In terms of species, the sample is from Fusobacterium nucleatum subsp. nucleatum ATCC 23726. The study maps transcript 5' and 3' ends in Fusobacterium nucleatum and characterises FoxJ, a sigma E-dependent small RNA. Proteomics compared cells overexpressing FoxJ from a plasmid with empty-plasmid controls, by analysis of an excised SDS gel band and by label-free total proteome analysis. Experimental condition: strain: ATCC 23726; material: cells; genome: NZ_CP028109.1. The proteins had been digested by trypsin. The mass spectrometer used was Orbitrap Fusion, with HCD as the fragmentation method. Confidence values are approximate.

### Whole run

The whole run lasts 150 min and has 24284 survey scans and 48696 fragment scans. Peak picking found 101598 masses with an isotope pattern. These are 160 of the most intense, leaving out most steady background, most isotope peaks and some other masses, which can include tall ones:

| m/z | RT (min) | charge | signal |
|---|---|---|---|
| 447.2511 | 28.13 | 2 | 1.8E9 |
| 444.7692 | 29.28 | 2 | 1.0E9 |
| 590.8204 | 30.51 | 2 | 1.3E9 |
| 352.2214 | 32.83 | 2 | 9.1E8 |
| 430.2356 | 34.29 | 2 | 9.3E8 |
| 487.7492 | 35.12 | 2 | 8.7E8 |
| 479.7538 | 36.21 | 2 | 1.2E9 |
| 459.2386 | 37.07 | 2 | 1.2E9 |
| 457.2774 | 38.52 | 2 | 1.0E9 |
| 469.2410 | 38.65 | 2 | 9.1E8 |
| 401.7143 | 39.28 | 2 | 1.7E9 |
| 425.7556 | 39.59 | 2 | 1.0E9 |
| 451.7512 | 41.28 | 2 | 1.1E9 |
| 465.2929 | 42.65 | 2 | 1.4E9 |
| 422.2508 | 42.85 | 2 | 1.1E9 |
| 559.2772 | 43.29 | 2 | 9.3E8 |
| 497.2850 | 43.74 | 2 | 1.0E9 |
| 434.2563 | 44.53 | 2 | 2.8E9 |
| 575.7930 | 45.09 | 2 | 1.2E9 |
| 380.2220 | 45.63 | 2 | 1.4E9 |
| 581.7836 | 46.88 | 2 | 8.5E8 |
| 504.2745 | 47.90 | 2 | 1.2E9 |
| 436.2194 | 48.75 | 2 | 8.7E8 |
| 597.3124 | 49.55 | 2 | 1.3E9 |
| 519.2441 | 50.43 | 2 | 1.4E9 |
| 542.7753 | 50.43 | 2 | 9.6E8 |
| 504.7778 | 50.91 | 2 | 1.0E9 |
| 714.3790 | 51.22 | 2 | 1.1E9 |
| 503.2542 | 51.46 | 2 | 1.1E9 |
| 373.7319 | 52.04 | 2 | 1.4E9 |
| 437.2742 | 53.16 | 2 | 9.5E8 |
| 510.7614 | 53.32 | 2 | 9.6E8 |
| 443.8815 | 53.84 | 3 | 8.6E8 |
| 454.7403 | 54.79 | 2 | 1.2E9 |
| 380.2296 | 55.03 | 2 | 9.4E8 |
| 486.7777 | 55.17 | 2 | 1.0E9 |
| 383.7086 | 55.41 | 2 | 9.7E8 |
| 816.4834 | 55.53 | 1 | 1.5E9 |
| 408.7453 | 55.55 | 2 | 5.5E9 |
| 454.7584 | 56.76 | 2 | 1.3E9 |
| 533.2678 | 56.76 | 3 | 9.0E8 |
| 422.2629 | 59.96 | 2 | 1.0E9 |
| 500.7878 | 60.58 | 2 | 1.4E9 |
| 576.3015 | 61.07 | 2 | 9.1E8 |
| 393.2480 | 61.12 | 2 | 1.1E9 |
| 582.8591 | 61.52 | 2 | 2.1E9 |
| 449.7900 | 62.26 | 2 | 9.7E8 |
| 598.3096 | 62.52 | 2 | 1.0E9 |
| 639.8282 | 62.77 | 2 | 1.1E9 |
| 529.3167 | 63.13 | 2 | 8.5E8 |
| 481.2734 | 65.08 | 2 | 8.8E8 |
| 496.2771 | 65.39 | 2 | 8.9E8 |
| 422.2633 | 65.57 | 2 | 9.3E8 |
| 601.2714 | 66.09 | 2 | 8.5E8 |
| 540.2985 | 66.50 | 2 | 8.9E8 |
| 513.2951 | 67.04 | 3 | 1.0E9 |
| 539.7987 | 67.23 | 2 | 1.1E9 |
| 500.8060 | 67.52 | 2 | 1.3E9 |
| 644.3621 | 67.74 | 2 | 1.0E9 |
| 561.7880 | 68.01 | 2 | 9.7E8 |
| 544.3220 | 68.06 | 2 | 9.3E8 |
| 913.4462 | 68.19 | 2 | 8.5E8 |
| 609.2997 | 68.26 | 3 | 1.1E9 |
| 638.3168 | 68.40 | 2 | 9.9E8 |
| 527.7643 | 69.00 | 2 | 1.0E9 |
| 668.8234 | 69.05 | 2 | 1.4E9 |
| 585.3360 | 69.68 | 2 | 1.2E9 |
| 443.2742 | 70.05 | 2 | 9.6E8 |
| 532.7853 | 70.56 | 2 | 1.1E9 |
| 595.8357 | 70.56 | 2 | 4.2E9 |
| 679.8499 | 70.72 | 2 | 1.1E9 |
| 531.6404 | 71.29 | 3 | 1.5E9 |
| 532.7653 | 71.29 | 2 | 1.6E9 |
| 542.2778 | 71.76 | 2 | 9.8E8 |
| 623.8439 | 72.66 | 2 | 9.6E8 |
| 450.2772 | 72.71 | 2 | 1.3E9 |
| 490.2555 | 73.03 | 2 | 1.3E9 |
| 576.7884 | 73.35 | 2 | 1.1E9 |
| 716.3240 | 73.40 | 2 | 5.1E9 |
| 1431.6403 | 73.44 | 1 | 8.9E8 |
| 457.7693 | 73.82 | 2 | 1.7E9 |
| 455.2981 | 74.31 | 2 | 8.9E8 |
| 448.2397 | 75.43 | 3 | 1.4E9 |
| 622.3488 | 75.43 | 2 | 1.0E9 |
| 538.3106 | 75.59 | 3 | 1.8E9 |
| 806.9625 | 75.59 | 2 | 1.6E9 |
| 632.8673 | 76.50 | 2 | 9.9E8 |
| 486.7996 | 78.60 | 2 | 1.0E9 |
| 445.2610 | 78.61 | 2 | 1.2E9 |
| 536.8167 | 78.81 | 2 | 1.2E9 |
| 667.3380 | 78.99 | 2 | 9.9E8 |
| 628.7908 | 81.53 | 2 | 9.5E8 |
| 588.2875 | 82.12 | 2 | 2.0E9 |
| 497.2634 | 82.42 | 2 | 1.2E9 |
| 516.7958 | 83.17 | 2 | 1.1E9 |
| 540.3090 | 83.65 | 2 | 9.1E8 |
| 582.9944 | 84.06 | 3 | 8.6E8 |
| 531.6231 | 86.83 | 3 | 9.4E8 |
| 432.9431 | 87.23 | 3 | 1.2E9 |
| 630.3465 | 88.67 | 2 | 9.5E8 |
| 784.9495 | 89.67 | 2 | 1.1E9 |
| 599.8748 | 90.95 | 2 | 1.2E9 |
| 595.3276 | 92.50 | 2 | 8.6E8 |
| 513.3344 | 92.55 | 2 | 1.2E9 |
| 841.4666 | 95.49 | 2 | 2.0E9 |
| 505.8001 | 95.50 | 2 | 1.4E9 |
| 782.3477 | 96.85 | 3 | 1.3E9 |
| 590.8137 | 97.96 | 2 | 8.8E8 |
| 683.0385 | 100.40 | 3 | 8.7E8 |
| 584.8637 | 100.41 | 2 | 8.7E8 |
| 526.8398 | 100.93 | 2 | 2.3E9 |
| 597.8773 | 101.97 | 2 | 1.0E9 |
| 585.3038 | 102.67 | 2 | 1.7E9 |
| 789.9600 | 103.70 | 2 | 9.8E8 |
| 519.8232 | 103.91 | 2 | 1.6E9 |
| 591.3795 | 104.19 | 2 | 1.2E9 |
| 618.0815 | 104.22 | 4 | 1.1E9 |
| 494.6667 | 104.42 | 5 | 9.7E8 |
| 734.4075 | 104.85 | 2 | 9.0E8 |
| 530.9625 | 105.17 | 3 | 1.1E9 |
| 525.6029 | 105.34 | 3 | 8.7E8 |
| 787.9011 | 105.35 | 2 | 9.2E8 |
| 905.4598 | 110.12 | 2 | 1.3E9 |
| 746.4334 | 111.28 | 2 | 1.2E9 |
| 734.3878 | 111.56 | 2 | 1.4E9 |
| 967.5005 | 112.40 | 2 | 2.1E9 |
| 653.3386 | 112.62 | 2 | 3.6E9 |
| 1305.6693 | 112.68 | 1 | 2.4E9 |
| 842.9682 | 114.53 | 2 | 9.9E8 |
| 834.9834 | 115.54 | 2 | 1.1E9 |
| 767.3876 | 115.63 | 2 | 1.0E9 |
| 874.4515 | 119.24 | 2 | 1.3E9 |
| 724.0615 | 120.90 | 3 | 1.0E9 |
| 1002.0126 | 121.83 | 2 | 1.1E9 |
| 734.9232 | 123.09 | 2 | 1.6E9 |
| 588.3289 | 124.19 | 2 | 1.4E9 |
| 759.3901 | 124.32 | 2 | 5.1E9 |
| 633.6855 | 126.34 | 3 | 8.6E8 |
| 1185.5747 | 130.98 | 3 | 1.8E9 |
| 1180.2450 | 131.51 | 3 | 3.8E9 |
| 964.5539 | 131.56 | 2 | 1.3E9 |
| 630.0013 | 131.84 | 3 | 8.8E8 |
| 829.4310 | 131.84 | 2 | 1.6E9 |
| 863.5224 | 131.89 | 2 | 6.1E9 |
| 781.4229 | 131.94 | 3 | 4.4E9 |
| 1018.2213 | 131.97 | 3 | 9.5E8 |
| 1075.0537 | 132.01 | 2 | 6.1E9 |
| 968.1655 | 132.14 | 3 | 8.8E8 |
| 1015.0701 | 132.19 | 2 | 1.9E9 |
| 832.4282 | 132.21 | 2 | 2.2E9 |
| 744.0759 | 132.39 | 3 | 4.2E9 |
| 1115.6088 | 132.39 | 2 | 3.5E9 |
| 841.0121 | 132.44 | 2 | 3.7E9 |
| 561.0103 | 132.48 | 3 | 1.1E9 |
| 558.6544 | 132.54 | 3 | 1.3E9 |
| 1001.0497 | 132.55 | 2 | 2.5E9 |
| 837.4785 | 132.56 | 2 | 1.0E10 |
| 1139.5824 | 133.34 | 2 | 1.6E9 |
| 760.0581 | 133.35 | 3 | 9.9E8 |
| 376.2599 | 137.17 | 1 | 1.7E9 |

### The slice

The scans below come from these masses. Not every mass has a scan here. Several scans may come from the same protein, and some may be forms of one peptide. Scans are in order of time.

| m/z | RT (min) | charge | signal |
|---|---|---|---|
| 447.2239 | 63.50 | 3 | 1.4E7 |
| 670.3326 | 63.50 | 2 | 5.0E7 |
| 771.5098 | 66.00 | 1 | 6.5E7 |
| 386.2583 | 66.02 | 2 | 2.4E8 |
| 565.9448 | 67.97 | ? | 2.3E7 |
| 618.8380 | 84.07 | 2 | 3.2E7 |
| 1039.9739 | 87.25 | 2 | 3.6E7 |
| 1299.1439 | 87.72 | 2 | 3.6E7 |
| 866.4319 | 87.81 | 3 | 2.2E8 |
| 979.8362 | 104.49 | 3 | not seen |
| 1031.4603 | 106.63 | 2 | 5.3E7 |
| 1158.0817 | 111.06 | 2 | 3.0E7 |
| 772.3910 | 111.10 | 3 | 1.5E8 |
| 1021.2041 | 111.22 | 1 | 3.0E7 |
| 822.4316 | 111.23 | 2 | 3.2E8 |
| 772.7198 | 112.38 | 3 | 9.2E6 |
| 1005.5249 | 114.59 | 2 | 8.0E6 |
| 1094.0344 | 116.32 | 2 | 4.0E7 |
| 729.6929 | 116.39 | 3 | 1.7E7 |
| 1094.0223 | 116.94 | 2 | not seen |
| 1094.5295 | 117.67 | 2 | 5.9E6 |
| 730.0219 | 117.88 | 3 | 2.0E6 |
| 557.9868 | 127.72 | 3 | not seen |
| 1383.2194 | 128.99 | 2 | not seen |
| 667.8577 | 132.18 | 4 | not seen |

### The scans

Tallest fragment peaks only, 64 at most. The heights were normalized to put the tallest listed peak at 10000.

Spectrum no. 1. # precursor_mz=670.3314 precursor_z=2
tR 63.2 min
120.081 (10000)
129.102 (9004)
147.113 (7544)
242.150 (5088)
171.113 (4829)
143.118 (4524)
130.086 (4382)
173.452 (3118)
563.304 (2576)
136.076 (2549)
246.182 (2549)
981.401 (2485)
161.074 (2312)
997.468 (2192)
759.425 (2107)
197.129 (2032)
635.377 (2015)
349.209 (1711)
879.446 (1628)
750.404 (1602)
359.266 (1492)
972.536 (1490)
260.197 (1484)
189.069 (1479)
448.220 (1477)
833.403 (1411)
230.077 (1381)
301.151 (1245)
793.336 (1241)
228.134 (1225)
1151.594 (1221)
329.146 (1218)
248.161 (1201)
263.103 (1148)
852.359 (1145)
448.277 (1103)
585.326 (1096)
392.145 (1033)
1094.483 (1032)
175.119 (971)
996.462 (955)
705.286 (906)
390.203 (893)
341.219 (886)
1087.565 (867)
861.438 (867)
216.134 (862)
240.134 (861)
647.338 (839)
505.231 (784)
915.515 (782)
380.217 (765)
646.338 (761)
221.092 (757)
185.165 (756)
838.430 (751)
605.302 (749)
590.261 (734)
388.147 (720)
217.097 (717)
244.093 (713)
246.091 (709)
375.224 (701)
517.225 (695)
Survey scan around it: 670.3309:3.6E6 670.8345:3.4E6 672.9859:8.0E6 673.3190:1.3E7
Best candidate: GMGSKEN[+0.9840]FELVK (99%)
Peaks accounted for:
ion	m/z
imm. F	120.081
y1-18	129.102
y1	147.113
y1-17	130.086
y2	246.182
b9	981.401
a2	161.074
y5	635.377
y7	879.446
y6	750.404
y3	359.266
b2	189.069
y10	1151.594
b8	852.359
internal EN[+0.9840]F	392.145
b10	1094.483
b7	705.286
internal FEL	390.203
y7-18	861.438
internal N[+0.9840]FEL	505.231
b6	590.261
b3	246.091

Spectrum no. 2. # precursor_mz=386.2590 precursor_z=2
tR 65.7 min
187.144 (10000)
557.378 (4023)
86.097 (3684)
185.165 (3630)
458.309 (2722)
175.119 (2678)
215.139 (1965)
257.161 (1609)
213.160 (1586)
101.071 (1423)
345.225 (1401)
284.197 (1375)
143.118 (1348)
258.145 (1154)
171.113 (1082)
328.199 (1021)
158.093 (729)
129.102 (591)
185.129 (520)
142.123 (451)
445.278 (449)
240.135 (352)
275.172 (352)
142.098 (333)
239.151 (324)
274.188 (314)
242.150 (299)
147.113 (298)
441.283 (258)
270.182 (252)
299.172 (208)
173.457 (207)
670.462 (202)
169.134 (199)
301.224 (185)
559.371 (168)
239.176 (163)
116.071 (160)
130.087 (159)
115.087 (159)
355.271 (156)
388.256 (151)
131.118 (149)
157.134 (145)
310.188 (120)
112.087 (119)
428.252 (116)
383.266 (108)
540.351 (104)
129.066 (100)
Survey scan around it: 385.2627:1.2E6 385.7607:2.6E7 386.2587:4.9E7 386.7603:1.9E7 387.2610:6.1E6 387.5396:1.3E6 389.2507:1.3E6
Best candidate: TLVIAVR (99%)
Peaks accounted for:
ion	m/z
a2	187.144
y5	557.378
imm. L/I	86.097
internal LV-28	185.165
y4	458.309
y1	175.119
b2	215.139
y2-17	257.161
internal LV	213.160
y3	345.225
internal VIA	284.197
internal AV-28	143.118
internal AV	171.113
y3-17	328.199
y1-17	158.093
internal IA	185.129
y2	274.188
y4-17	441.283
y6	670.462
internal IA-28	157.134
imm. R-17	112.087
internal VIAV	383.266
y5-17	540.351

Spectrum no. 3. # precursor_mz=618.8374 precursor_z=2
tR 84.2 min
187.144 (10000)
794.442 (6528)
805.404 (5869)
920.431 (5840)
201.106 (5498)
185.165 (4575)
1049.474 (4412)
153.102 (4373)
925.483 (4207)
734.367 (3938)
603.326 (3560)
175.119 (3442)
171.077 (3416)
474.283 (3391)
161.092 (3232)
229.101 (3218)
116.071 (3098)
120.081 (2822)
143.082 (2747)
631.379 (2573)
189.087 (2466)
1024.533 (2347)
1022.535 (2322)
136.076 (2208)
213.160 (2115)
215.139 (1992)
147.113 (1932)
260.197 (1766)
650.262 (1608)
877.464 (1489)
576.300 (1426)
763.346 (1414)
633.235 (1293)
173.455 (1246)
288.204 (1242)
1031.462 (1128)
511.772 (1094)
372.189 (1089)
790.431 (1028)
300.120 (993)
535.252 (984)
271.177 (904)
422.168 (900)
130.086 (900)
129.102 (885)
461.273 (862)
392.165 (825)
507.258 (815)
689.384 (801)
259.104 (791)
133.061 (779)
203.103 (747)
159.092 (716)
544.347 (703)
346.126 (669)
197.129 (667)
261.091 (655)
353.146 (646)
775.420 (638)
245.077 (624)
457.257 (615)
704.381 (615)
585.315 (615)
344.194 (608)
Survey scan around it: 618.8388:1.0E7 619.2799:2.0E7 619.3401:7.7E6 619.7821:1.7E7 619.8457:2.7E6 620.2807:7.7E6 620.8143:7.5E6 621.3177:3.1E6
Best candidate: TLPMYSGNILK (99%)
Peaks accounted for:
ion	m/z
a2	187.144
y7	794.442
y8	925.483
y6	631.379
y9	1022.535
imm. Y	136.076
b2	215.139
y1	147.113
y2	260.197
internal PMYSGN	650.262
y9^2	511.772
internal SGNI	372.189
internal YSGN	422.168
y1-17	130.086
y1-18	129.102
internal PMY	392.165
internal SGN	259.104
y5	544.347
b2-18	197.129

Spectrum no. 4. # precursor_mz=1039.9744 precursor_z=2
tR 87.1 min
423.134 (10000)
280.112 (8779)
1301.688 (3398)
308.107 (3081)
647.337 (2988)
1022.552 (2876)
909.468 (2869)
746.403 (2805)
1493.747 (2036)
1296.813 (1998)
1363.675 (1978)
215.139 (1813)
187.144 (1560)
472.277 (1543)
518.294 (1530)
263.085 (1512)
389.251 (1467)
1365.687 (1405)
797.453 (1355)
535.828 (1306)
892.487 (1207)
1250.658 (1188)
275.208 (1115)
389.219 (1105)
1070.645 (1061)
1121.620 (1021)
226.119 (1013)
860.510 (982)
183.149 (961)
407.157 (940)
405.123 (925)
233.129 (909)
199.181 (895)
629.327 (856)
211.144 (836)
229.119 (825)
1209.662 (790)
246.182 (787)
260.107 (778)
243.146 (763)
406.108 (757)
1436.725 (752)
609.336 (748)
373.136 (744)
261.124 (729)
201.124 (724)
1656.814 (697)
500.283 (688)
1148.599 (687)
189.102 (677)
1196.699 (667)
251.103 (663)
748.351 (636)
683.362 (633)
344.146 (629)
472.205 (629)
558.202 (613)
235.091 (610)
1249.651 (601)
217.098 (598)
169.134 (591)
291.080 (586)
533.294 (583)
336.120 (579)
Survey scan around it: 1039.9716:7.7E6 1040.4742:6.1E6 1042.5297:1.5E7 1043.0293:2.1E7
Best candidate: C[+57.0215]FDYGADEVLYVEENKK (99%)
Peaks accounted for:
ion	m/z
b3	423.134
a2	280.112
b2	308.107
y5	647.337
y8	1022.552
y7	909.468
y6	746.403
y13	1493.747
y4	518.294
y3	389.251
y11	1365.687
y10	1250.658
y2	275.208
y9	1121.620
internal DYGA	407.157
b3-18	405.123
y5-18	629.327
internal EV	229.119
internal NK	243.146
y12	1436.725
internal EEN	373.136
internal EV-28	201.124
y14	1656.814
y4-18	500.283
internal DEV	344.146
internal VEEN	472.205
internal DYG	336.120

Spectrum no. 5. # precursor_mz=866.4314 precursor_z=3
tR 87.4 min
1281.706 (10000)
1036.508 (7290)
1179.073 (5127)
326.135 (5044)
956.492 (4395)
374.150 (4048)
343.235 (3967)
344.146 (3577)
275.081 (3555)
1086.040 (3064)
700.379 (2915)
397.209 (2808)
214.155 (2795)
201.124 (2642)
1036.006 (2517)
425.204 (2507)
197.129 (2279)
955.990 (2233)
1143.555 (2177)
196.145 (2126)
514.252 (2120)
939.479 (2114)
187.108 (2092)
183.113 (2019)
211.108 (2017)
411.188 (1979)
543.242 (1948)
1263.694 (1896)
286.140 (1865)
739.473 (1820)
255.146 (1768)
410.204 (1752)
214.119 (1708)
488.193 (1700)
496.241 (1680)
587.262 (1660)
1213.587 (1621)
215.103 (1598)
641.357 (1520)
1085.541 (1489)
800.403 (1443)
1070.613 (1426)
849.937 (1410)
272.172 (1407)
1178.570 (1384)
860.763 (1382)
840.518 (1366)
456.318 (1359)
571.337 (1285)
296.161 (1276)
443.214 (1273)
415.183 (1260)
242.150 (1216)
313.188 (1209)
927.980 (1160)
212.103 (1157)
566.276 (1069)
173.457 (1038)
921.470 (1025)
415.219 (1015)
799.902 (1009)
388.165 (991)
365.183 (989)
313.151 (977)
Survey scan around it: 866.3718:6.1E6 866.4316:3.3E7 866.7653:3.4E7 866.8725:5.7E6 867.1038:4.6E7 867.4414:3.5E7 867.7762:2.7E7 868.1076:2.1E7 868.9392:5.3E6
Best candidate: QLADVC[+57.0215]GGVVGATRPATEDEWIPR (90%)
Peaks accounted for:
ion	m/z
y18^2 isotope	956.492
internal VC[+57.0215]GG	374.150
internal C[+57.0215]GG	275.081
y20^2 isotope	1086.040
y5	700.379
a2	214.155
y19^2	1036.006
y18^2	955.990
y8-18^2	514.252
b4-17	411.188
internal ADV	286.140
y2-17	255.146
b4-18	410.204
internal GGV	214.119
y10	1213.587
y20^2	1085.541
y14^2 isotope	800.403
y2	272.172
y22^2	1178.570
precursor-17^3	860.763
y4	571.337
b3-17	296.161
b2	242.150
b3	313.188
y14^2	799.902

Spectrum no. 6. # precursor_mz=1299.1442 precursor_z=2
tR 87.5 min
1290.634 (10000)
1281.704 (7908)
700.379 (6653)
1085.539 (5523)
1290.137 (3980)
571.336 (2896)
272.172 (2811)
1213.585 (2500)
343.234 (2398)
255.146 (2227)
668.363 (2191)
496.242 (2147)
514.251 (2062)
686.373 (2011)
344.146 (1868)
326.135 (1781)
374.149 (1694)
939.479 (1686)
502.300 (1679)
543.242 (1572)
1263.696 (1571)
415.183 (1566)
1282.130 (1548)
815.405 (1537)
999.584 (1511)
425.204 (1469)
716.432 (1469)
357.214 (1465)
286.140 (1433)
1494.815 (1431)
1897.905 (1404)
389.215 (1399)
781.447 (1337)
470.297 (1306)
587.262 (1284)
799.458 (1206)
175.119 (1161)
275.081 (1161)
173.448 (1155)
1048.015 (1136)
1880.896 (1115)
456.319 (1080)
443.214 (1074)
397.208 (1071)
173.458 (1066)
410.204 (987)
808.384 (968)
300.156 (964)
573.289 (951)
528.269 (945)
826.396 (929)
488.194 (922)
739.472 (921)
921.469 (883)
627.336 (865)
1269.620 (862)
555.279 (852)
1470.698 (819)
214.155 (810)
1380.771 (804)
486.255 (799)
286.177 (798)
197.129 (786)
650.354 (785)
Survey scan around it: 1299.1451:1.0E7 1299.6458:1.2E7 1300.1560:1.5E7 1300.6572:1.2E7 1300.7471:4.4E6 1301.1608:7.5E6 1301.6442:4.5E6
Same neutral mass as scan 5, in a different charge state and at about the same time. Recurring here: scan 5's y2, y4, y5, y10 and y20^2.
Best candidate: QLADVC[+57.0215]GGVVGATRPATEDEWIPR (90%)
Peaks accounted for:
ion	m/z
precursor-17^2	1290.634
y5	700.379
y20^2	1085.539
precursor-18^2	1290.137
y4	571.336
y2	272.172
y10	1213.585
y2-17	255.146
internal VC[+57.0215]GG	374.149
y6	815.405
internal ADV	286.140
b19	1897.905
y1	175.119
internal C[+57.0215]GG	275.081
b19-17	1880.896
b4-18	410.204
internal LAD	300.156
a2	214.155

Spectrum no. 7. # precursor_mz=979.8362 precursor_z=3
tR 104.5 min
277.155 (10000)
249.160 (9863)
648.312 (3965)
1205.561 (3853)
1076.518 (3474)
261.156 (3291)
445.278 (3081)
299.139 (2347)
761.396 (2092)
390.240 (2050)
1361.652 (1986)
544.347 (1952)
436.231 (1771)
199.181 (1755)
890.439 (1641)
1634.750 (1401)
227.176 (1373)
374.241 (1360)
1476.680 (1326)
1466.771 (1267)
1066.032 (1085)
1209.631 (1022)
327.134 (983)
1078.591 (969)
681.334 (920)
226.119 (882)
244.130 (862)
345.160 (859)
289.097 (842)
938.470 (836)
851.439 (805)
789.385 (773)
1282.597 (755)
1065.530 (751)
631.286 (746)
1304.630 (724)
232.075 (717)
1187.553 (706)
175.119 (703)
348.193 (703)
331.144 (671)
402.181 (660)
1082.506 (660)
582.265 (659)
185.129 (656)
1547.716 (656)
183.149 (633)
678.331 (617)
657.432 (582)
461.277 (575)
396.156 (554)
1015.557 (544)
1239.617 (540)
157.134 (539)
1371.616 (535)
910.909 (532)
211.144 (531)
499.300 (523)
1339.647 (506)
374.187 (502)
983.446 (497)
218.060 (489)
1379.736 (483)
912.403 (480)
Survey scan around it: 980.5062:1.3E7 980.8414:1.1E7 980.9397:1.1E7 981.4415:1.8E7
Best candidate: LYIAC[+57.0215]GISGATQHVSGIMGSNYIVAINK (90%)
Peaks accounted for:
ion	m/z
b2	277.155
a2	249.160
y2	261.156
y4	445.278
b3	390.240
y5	544.347
y3	374.241
y14	1466.771
y21-17^2 isotope	1066.032
y11	1209.631
y10	1078.591
y2-17	244.130
internal IAC[+57.0215]	345.160
internal AC[+57.0215]G	289.097
y21-17^2	1065.530
internal AC[+57.0215]	232.075
internal YIA	348.193
internal C[+57.0215]GI	331.144
internal IAC[+57.0215]G	402.181
internal IA	185.129
b6	678.331
y6	657.432
b4	461.277
internal IA-28	157.134
internal C[+57.0215]G	218.060
y13	1379.736

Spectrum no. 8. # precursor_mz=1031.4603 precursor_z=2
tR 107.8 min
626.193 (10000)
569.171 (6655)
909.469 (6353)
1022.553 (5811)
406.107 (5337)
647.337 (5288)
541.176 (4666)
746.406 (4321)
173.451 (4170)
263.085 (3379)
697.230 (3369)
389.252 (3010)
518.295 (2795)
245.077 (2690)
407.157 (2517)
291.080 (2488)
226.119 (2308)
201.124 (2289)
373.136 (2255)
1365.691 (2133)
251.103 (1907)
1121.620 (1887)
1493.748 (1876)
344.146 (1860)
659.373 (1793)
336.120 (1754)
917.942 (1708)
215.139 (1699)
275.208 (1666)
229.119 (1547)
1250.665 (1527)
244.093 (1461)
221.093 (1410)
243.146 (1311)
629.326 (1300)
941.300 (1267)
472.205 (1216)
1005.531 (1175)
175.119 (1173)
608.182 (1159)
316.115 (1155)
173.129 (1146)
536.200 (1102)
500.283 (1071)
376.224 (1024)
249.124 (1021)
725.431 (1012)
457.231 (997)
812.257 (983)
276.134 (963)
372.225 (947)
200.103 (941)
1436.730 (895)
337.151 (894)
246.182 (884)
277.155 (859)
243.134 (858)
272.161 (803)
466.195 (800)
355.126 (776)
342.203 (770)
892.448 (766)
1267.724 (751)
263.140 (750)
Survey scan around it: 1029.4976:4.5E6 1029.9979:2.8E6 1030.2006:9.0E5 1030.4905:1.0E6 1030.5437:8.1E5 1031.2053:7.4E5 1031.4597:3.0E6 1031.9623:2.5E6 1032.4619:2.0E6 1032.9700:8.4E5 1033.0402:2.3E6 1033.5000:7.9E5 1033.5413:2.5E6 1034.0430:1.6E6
Against scan 4, this peptide measures about 17.03 Da lighter. Recurring here: that scan's y6, y7, y8, y9, y10, y11, y12 and y13. Shifted by that mass: scan 4's b2 to 291.080, b3 to 406.107.
Best candidate: C[+39.9949]FDYGADEVLYVEENKK (75%)
Peaks accounted for:
ion	m/z
b5	626.193
b4	569.171
y7	909.469
y8	1022.553
b3	406.107
y5	647.337
a4	541.176
y6	746.406
a2	263.085
b6	697.230
y3	389.252
y4	518.295
internal DE	245.077
internal DYGA	407.157
b2	291.080
internal EV-28	201.124
internal EEN	373.136
y11	1365.691
y9	1121.620
y13	1493.748
internal DEV	344.146
internal DYG	336.120
y2	275.208
internal EV	229.119
y10	1250.665
internal EN	244.093
internal YG	221.093
internal NK	243.146
y5-18	629.326
b8	941.300
internal VEEN	472.205
y8-17	1005.531
b5-18	608.182
internal ADE	316.115
y4-18	500.283
internal VLY	376.224
internal DEVL	457.231
b7	812.257
y3-17	372.225
y12	1436.730
internal LY	277.155
internal EEN-18	355.126
internal EVL	342.203
y7-17	892.448
internal YV	263.140

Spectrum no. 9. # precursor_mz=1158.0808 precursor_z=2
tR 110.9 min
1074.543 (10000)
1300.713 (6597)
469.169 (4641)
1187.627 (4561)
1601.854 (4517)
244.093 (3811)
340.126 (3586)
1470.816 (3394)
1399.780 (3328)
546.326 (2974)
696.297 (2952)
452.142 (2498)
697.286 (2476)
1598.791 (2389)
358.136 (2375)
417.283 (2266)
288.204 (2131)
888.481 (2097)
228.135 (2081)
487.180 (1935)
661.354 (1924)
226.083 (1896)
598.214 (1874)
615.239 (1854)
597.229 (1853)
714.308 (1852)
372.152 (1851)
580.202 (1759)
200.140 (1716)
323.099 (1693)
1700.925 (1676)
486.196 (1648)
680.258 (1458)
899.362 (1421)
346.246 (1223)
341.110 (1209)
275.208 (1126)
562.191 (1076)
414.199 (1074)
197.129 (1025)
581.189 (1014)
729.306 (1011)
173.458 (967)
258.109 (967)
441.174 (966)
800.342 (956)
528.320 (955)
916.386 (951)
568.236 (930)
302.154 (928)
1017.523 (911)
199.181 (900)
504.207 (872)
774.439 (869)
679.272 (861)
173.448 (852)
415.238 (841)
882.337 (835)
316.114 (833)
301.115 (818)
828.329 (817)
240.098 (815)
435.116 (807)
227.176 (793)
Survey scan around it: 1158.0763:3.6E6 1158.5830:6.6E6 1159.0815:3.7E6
Best candidate: ENNEQVMAVLIGENLDEAAKK (99%)
Peaks accounted for:
ion	m/z
y10	1074.543
y12	1300.713
b4-18	469.169
y11	1187.627
y15	1601.854
b2	244.093
b3-18	340.126
y14	1470.816
y13	1399.780
y5	546.326
b6-18	696.297
b6-17	697.286
b3	358.136
y4	417.283
y8	888.481
internal QV	228.135
b4	487.180
y6	661.354
b2-18	226.083
b5-17	598.214
b5	615.239
b5-18	597.229
b6	714.308
internal NEQ	372.152
internal AK	200.140
y16	1700.925
internal NNEQ	486.196
b8-17	899.362
y3	346.246
b3-17	341.110
y2	275.208
internal IGEN	414.199
internal EQ	258.109
y5-18	528.320
b8	916.386
internal VMA	302.154
y9	1017.523
internal LI-28	199.181
y7	774.439
internal MAVL	415.238
internal DEA	316.114
internal GEN	301.115
internal EQ-18	240.098
internal LI	227.176

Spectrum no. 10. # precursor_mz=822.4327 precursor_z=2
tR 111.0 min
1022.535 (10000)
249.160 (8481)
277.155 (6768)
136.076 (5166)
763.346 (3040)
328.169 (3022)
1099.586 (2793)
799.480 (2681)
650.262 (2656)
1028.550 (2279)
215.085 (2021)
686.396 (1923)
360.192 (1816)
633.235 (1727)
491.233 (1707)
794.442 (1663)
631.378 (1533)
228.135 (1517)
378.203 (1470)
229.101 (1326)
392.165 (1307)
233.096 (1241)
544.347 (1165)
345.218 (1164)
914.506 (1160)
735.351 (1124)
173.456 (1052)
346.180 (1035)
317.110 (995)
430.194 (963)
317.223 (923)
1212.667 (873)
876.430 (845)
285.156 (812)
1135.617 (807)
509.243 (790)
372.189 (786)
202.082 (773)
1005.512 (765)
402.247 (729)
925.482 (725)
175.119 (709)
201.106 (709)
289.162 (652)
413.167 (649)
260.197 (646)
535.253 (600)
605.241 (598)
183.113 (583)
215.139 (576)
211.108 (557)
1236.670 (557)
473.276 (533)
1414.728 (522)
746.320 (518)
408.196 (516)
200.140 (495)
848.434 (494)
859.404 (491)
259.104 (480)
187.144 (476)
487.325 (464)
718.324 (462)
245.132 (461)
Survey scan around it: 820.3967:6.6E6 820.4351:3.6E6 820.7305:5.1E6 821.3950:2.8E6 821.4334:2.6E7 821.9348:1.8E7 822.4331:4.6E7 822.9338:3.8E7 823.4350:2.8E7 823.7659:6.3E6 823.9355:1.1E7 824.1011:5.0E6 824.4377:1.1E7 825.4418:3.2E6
Against scan 3, the neutral mass is about 407.19 Da heavier. The peaks in common include scan 3's y2, y5, y6, y7, y8 and y9.
Best candidate: YLMTLPMYSGNILK (99%)
Peaks accounted for:
ion	m/z
y9	1022.535
a2	249.160
b2	277.155
imm. Y	136.076
internal LMT-18	328.169
internal PMYSGN	650.262
internal MT-18	215.085
b4-18	491.233
y7	794.442
y6	631.378
internal NI	228.135
internal PM	229.101
internal PMY	392.165
internal MT	233.096
y5	544.347
internal LMT	346.180
internal GNI	285.156
y10	1135.617
b4	509.243
internal SGNI	372.189
y9-17	1005.512
y8	925.482
internal PM-28	201.106
y2	260.197
internal TL	215.139
y11	1236.670
b3	408.196
internal NI-28	200.140
internal SGN	259.104
internal TL-28	187.144
y4	487.325
internal LM	245.132

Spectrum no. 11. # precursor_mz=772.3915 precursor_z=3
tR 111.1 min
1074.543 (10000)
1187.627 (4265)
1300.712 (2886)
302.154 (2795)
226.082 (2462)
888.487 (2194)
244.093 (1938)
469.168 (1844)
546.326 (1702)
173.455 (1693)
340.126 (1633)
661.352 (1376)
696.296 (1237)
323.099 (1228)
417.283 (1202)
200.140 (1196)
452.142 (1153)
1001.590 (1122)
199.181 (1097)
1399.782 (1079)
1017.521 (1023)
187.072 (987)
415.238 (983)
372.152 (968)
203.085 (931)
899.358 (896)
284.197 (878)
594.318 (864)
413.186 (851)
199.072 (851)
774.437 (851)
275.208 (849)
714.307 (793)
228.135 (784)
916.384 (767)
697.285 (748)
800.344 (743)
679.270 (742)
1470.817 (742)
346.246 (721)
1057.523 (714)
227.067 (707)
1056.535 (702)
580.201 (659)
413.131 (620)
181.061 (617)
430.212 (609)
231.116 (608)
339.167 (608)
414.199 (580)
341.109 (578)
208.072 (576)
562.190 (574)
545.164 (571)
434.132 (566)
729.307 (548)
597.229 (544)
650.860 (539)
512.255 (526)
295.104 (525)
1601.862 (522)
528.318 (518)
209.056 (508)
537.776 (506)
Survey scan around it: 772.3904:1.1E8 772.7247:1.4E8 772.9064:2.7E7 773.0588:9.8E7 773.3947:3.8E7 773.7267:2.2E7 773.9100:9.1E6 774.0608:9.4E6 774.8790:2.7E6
The same neutral mass as scan 9, in a different charge state and at about the same time. The peaks in common include scan 9's y8, y9, y10, y11, y12, y13, y14 and y15.
Best candidate: ENNEQVMAVLIGENLDEAAKK (99%)
Peaks accounted for:
ion	m/z
y10	1074.543
y11	1187.627
y12	1300.712
internal VMA	302.154
b2-18	226.082
y8	888.487
b2	244.093
b4-18	469.168
y5	546.326
b3-18	340.126
y6	661.352
b6-18	696.296
y4	417.283
internal AK	200.140
y13	1399.782
y9	1017.521
internal GE	187.072
internal MAVL	415.238
internal NEQ	372.152
internal MA	203.085
b8-17	899.358
internal AVL	284.197
y11^2	594.318
y7	774.437
y2	275.208
b6	714.307
internal QV	228.135
b8	916.384
b6-17	697.285
y14	1470.817
y3	346.246
y10-17	1057.523
b2-17	227.067
y10-18	1056.535
internal QVMA	430.212
internal VM	231.116
internal IGEN	414.199
b3-17	341.109
b5-18	597.229
y12^2	650.860
y15	1601.862
y5-18	528.318
y10^2	537.776

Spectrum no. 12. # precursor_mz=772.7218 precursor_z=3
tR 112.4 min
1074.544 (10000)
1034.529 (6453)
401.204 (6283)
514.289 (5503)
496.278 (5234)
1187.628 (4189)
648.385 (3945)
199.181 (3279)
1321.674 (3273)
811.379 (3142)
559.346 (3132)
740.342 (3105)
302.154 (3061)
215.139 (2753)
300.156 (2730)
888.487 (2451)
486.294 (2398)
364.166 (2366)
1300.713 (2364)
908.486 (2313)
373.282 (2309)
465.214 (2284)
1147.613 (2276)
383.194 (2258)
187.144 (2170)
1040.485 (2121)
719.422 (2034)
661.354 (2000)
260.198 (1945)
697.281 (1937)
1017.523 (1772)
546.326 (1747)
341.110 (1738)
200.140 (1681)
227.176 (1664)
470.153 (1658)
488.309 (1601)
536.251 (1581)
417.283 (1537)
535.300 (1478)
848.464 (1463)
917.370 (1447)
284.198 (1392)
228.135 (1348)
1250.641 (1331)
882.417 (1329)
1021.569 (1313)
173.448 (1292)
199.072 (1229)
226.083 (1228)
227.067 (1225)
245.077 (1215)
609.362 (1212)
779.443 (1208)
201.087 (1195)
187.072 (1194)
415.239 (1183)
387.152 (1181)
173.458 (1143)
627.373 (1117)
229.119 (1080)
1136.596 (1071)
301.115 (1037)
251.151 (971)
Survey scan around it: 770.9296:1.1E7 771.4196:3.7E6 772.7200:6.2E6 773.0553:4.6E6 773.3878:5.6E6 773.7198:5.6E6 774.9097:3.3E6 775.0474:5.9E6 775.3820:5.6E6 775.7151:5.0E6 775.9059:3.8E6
Relative to scan 11, this peptide measures about 0.99 Da heavier. The peaks in common include that scan's y4, y5, y6, y8, y9, y10, y11 and y12. Moved by the same mass: that scan's b2 to 245.077, b8 to 917.370.
Best candidate: EN[+0.9840]NEQVMAVLIGENLDEAAKK (75%); else ENN[+0.9840]EQVMAVLIGENLDEAAKK (25%)
Too few site-determining ions to place the modification firmly.
Fragments explained for the leading candidate:
ion	m/z
y10	1074.544
y11	1187.628
internal VMA	302.154
internal IGE	300.156
y8	888.487
y12	1300.713
y6	661.354
b6-18	697.281
y9	1017.523
y5	546.326
b3-18	341.110
b4-18	470.153
y4	417.283
b8	917.370
internal AVL	284.198
b2-18	227.067
b2	245.077
internal MAVL	415.239
internal DEAA	387.152
internal GEN	301.115

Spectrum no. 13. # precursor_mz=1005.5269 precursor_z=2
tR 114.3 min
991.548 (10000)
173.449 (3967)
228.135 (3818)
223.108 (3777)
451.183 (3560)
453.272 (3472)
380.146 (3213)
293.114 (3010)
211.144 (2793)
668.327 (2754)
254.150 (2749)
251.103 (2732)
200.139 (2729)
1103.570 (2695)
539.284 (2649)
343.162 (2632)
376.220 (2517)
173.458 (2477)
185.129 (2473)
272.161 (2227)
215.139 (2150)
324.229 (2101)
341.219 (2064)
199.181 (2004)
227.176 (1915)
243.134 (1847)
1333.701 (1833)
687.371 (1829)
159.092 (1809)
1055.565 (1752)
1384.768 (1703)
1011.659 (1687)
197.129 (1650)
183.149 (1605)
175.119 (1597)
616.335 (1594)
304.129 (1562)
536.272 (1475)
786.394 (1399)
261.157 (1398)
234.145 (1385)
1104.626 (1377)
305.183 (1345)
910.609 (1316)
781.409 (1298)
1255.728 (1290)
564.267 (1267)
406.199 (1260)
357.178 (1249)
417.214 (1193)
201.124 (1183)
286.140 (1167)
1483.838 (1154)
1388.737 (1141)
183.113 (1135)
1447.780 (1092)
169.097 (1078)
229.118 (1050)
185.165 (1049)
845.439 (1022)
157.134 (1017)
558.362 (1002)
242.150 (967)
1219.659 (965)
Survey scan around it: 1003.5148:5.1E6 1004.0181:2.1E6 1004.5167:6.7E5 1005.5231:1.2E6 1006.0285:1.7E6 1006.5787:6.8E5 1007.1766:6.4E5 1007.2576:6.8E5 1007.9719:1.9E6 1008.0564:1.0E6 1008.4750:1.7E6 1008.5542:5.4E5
Best candidate: no reliable match

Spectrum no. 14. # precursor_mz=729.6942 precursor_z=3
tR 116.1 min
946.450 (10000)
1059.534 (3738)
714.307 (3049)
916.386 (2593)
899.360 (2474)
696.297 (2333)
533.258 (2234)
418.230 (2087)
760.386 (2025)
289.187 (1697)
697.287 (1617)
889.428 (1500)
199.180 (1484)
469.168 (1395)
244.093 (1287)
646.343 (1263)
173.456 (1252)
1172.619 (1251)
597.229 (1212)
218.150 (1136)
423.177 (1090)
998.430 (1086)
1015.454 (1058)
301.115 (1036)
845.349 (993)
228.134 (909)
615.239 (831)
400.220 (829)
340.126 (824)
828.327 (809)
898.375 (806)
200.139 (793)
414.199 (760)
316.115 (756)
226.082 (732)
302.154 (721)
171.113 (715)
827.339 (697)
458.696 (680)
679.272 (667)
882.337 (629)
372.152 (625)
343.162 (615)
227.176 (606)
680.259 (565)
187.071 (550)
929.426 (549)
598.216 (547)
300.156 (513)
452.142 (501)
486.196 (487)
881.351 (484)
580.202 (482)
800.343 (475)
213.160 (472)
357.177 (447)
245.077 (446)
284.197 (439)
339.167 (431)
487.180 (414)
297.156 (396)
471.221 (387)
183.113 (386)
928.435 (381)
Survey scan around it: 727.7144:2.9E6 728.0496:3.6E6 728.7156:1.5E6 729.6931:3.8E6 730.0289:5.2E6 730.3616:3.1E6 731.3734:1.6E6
Compared with scan 9, the neutral mass is about 128.09 Da lighter. Shared peaks include that scan's b2, b4, b5, b6 and b8. Shifted by that mass: scan 9's y5 to 418.230 (y4 here), y6 to 533.258 (y5 here), y7 to 646.343 (y6 here), y8 to 760.386 (y7 here), y9 to 889.428 (y8 here).
Best candidate: ENNEQVMAVLIGENLDEAAK (99%)
Peaks accounted for:
ion	m/z
y9	946.450
y10	1059.534
b6	714.307
b8	916.386
b8-17	899.360
b6-18	696.297
y5	533.258
y4	418.230
y7	760.386
y3	289.187
b6-17	697.287
y8	889.428
internal LI-28	199.180
b4-18	469.168
b2	244.093
y6	646.343
y11	1172.619
b5-18	597.229
y2	218.150
b9-17	998.430
b9	1015.454
internal GEN	301.115
b7	845.349
internal QV	228.134
b5	615.239
y4-18	400.220
b3-18	340.126
b7-17	828.327
b8-18	898.375
y2-18	200.139
internal IGEN	414.199
internal DEA	316.115
b2-18	226.082
internal VMA	302.154
internal AV	171.113
b7-18	827.339
internal NEQ	372.152
internal NLD	343.162
internal LI	227.176
internal GE	187.071
y9-17	929.426
b5-17	598.216
internal IGE	300.156
internal NNEQ	486.196
internal VL	213.160
internal EQV	357.177
internal DE	245.077
internal AVL	284.197
internal EQV-18	339.167
b4	487.180
internal NEQV	471.221
y9-18	928.435

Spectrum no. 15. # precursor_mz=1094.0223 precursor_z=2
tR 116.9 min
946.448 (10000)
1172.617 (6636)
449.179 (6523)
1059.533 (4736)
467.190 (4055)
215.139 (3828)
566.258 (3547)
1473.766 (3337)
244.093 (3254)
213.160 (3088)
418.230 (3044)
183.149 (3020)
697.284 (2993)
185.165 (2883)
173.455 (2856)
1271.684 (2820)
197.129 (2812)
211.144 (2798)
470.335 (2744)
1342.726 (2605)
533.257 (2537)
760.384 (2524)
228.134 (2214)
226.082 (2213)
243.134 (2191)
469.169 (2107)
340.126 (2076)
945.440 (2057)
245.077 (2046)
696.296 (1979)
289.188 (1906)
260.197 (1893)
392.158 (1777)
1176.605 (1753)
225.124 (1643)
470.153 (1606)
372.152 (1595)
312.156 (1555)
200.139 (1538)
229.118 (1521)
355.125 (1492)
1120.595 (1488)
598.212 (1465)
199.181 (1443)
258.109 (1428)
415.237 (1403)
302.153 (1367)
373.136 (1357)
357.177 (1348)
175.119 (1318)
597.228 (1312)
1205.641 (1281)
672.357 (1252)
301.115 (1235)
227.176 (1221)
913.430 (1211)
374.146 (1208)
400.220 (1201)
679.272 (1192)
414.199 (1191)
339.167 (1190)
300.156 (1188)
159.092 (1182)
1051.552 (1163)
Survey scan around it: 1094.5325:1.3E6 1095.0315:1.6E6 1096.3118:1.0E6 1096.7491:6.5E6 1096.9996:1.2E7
The same neutral mass as scan 14, in a different charge state. Recurring here: scan 14's b2, y3, y4, y5, y7, y9, y10 and y11.
Best candidate: ENNEQVMAVLIGENLDEAAK (90%)
Peaks accounted for:
ion	m/z
y9	946.448
y11	1172.617
y10	1059.533
y14	1473.766
b2	244.093
internal VL	213.160
y4	418.230
b6-17	697.284
internal VL-28	185.165
y12	1271.684
y13	1342.726
y5	533.257
y7	760.384
internal QV	228.134
b2-18	226.082
b4-18	469.169
b3-18	340.126
internal DE	245.077
b6-18	696.296
y3	289.188
b4-17	470.153
internal NEQ	372.152
y2-18	200.139
internal LD	229.118
b5-17	598.212
internal LI-28	199.181
internal EQ	258.109
internal MAVL	415.237
internal VMA	302.153
internal EQV	357.177
b5-18	597.228
internal GEN	301.115
internal LI	227.176
y4-18	400.220
internal IGEN	414.199
internal EQV-18	339.167
internal IGE	300.156

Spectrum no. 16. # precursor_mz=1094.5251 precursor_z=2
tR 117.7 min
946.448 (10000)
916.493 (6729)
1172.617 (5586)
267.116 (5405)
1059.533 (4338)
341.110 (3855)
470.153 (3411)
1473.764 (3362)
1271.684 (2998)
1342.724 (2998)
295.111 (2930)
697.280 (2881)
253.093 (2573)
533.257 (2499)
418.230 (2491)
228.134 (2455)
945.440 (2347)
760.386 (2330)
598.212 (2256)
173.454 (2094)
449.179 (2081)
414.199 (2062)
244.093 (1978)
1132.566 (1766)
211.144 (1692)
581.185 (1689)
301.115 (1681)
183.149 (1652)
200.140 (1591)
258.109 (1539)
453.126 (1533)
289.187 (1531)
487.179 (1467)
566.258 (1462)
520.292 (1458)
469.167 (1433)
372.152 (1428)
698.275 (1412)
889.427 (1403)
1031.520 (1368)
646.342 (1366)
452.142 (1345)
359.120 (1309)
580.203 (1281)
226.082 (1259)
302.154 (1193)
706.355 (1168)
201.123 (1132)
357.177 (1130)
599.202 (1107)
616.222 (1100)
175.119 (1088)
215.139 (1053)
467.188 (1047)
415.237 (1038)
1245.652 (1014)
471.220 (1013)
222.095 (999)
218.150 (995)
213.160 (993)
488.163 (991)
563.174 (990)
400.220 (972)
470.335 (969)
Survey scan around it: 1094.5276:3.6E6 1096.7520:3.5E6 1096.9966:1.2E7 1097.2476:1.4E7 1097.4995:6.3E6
Relative to scan 14, this peptide measures about 0.97 Da heavier. Recurring here: that scan's y4, y5, y6, y7, y8, y9, y10 and y11. Shifted by that mass: scan 14's b4 to 488.163, b5 to 616.222.
Best candidate: ENN[+0.9840]EQVMAVLIGENLDEAAK (98%)
Peaks accounted for:
ion	m/z
y9	946.448
y11	1172.617
y10	1059.533
b3-18	341.110
b4-18	470.153
y14	1473.764
y12	1271.684
y13	1342.724
b6-18	697.280
y5	533.257
y4	418.230
internal QV	228.134
y7	760.386
b5-18	598.212
internal IGEN	414.199
b2	244.093
internal GEN	301.115
y2-18	200.140
internal EQ	258.109
y3	289.187
internal NN[+0.9840]EQ	487.179
y8	889.427
y6	646.342
b3	359.120
b2-18	226.082
internal VMA	302.154
y2-17	201.123
internal EQV	357.177
b5	616.222
internal MAVL	415.237
y2	218.150
internal VL	213.160
b4	488.163
y4-18	400.220

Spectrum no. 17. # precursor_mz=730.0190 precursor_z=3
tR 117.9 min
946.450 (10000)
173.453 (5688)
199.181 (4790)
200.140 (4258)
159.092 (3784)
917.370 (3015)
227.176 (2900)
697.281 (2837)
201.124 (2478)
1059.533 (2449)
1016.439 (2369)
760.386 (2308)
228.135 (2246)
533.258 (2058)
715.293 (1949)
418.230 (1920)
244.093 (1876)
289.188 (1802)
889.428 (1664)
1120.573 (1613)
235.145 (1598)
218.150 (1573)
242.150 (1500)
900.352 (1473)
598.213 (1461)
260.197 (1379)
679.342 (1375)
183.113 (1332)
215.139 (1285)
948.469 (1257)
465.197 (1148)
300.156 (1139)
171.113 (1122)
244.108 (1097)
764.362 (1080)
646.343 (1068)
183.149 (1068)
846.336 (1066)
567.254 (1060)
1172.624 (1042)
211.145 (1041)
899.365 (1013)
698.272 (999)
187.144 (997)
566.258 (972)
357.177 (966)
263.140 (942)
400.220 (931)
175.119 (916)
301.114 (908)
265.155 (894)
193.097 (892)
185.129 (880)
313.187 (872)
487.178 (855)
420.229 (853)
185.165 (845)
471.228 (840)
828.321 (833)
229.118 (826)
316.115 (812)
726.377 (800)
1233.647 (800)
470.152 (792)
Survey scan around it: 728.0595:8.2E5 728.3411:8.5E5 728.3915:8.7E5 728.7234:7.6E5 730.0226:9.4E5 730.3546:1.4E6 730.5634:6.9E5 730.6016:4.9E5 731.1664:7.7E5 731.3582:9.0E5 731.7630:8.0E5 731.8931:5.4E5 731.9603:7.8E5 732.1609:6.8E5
The same neutral mass as scan 16, in a different charge state and at about the same time. The peaks in common include scan 16's y4, y5, y6, y7, y8, y9, y10 and y11.
Best candidate: ENN[+0.9840]EQVMAVLIGENLDEAAK (75%); else ENNEQ[+0.9840]VMAVLIGENLDEAAK (15%); else EN[+0.9840]NEQVMAVLIGENLDEAAK (10%)
Too few site-determining ions to place the modification firmly.
Fragments explained for the leading candidate:
ion	m/z
y9	946.450
internal LI-28	199.181
y2-18	200.140
b8	917.370
internal LI	227.176
b6-18	697.281
y2-17	201.124
y10	1059.533
b9	1016.439
y7	760.386
internal QV	228.135
y5	533.258
b6	715.293
y4	418.230
b2	244.093
y3	289.188
y8	889.428
y2	218.150
b5-18	598.213
internal IGE	300.156
internal AV	171.113
y6	646.343
b7	846.336
y11	1172.624
b8-18	899.365
internal EQV	357.177
y4-18	400.220
internal GEN	301.114
internal NN[+0.9840]EQ	487.178
b7-18	828.321
internal LD	229.118
internal DEA	316.115
b4-18	470.152

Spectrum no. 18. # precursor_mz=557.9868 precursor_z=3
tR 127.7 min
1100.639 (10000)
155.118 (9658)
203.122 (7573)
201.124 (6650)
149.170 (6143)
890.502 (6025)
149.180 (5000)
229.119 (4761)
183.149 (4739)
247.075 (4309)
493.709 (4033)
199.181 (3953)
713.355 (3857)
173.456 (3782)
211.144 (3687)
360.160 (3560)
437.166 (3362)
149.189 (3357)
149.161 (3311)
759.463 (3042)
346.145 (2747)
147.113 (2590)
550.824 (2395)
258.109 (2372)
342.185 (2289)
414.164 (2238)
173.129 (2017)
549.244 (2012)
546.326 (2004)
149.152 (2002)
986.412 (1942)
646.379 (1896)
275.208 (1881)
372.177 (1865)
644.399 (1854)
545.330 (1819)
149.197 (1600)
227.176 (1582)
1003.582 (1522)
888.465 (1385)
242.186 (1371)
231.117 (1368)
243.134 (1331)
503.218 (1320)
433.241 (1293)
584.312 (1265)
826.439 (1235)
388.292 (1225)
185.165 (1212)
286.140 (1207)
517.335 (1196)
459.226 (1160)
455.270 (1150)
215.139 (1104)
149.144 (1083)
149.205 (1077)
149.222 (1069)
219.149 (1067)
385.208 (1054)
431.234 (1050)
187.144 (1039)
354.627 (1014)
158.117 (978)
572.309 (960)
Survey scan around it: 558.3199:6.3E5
Best candidate: VMDIIPIMIEEIKK (80%); else VMDIIPLMIEEIKK (15%)
The I/L forms fit the peaks equally well.
Fragments explained for the leading candidate:
ion	m/z
y9	1100.639
a2	203.122
y7	890.502
internal PIMIEE	713.355
internal MDI	360.160
y6	759.463
b3	346.145
y1	147.113
y9^2	550.824
internal PIM	342.185
y5	646.379
y2	275.208
internal IEE	372.177
y8	1003.582
b2	231.117
internal MIEE	503.218
internal PIMIE	584.312
y3	388.292
y4	517.335
b4	459.226
internal IPIM	455.270
a4	431.234
b5	572.309

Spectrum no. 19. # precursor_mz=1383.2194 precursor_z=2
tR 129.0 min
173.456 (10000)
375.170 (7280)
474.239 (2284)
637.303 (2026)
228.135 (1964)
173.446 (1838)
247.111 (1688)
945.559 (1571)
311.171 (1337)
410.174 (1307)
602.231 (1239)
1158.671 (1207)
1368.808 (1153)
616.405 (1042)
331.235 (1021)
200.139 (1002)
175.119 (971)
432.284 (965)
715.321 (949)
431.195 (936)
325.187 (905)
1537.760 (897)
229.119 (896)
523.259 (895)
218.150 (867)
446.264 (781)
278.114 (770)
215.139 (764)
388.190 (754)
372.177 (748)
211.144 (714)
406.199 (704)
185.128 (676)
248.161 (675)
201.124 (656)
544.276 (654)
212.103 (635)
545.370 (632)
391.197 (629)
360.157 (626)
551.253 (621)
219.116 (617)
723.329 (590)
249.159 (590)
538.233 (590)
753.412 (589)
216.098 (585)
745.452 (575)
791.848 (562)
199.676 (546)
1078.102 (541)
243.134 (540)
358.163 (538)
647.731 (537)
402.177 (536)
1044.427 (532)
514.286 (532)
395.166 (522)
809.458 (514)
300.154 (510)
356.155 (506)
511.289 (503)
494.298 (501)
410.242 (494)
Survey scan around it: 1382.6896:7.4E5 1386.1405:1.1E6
Best candidate: NIM[+15.9949]VYIETTDNSPINVSLEALTLAK (99%)
Peaks accounted for:
ion	m/z
b3	375.170
b4	474.239
b5	637.303
b2	228.135
y9	945.559
b3-64	311.171
internal M[+15.9949]VY	410.174
y11	1158.671
y13	1368.808
y6	616.405
y3	331.235
a2	200.139
y4	432.284
internal PIN	325.187
internal IM[+15.9949]VY	523.259
y2	218.150
internal YIE-18	388.190
internal YIE	406.199
y2-17	201.124
y5	545.370
y7	745.452
internal PINVS	511.289
b4-64	410.242

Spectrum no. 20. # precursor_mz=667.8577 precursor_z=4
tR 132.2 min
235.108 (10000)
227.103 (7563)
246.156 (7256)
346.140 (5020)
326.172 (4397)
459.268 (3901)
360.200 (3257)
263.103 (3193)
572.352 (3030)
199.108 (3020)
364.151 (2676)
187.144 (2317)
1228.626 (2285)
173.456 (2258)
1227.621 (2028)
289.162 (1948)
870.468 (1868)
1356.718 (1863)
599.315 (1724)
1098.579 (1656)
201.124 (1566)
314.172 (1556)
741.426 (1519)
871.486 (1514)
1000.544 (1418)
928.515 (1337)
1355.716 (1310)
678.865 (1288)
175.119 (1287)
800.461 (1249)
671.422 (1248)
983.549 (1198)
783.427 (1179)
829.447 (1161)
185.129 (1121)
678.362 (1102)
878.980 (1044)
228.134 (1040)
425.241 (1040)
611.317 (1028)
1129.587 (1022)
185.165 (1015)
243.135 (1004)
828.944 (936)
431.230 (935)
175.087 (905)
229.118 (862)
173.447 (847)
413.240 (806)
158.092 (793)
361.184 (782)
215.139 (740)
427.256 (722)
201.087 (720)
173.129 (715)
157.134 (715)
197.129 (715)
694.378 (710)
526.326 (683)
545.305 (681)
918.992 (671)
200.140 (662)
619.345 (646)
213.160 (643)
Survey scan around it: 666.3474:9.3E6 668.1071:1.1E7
Best candidate: IAEIVQEISETVNLEEAEVIVAGGR (99%)
Peaks accounted for:
ion	m/z
y5	459.268
y4	360.200
y6	572.352
y3	289.162
y13	1356.718
b3	314.172
y10	1000.544
y13^2	678.865
y1	175.119
y8	800.461
y7	671.422
b9	983.549
b7	783.427
b2	185.129
internal VAG	228.134
y11	1129.587
internal AEIV	413.240
y1-17	158.092
b4	427.256
a2	157.134
b5	526.326

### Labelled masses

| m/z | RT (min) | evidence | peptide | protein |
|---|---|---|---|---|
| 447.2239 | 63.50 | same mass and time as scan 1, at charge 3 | GMGSKEN[+0.9840]FELVK | etfA |
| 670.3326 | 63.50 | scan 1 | GMGSKEN[+0.9840]FELVK | etfA |
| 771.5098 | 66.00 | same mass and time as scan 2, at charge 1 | TLVIAVR | etfA |
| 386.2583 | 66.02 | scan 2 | TLVIAVR | etfA |
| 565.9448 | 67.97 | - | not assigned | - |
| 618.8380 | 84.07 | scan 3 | TLPMYSGNILK | etfA |
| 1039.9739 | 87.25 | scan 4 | C[+57.0215]FDYGADEVLYVEENKK | etfA |
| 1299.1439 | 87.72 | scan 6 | QLADVC[+57.0215]GGVVGATRPATEDEWIPR | etfA |
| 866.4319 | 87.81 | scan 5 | QLADVC[+57.0215]GGVVGATRPATEDEWIPR | etfA |
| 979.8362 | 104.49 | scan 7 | LYIAC[+57.0215]GISGATQHVSGIMGSNYIVAINK | etfA |
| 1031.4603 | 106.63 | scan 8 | C[+39.9949]FDYGADEVLYVEENKK (uncertain) | etfA, if the peptide is right |
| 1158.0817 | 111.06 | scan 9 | ENNEQVMAVLIGENLDEAAKK | etfA |
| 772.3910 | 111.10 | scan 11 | ENNEQVMAVLIGENLDEAAKK | etfA |
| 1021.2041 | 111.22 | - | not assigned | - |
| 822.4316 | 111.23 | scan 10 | YLMTLPMYSGNILK | etfA |
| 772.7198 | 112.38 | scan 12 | EN[+0.9840]NEQVMAVLIGENLDEAAKK (site uncertain) | etfA |
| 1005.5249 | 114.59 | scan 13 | not assigned | - |
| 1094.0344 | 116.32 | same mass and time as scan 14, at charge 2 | ENNEQVMAVLIGENLDEAAK | etfA |
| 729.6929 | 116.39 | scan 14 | ENNEQVMAVLIGENLDEAAK | etfA |
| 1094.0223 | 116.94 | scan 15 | ENNEQVMAVLIGENLDEAAK | etfA |
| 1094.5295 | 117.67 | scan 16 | ENN[+0.9840]EQVMAVLIGENLDEAAK | etfA |
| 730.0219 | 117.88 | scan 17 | ENN[+0.9840]EQVMAVLIGENLDEAAK (site uncertain) | etfA |
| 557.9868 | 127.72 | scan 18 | VMDIIPIMIEEIKK (I or L uncertain) | etfA |
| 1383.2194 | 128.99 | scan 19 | NIM[+15.9949]VYIETTDNSPINVSLEALTLAK | etfA |
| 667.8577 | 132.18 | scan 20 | IAEIVQEISETVNLEEAEVIVAGGR | etfA |

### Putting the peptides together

- Scans 1, 2, 3, 4, 5, 6, 7, 9, 10, 11, 12, 14, 15, 16, 17, 18, 19 and 20: 12 peptides of Electron transfer flavoprotein FAD-binding domain protein (etfA, D5REL1). These scans cover residues 4-28, 33-70, 128-141, 150-156, 187-247, 262-289 and 307-320 of its 323 residues. Scan 8 may belong here too.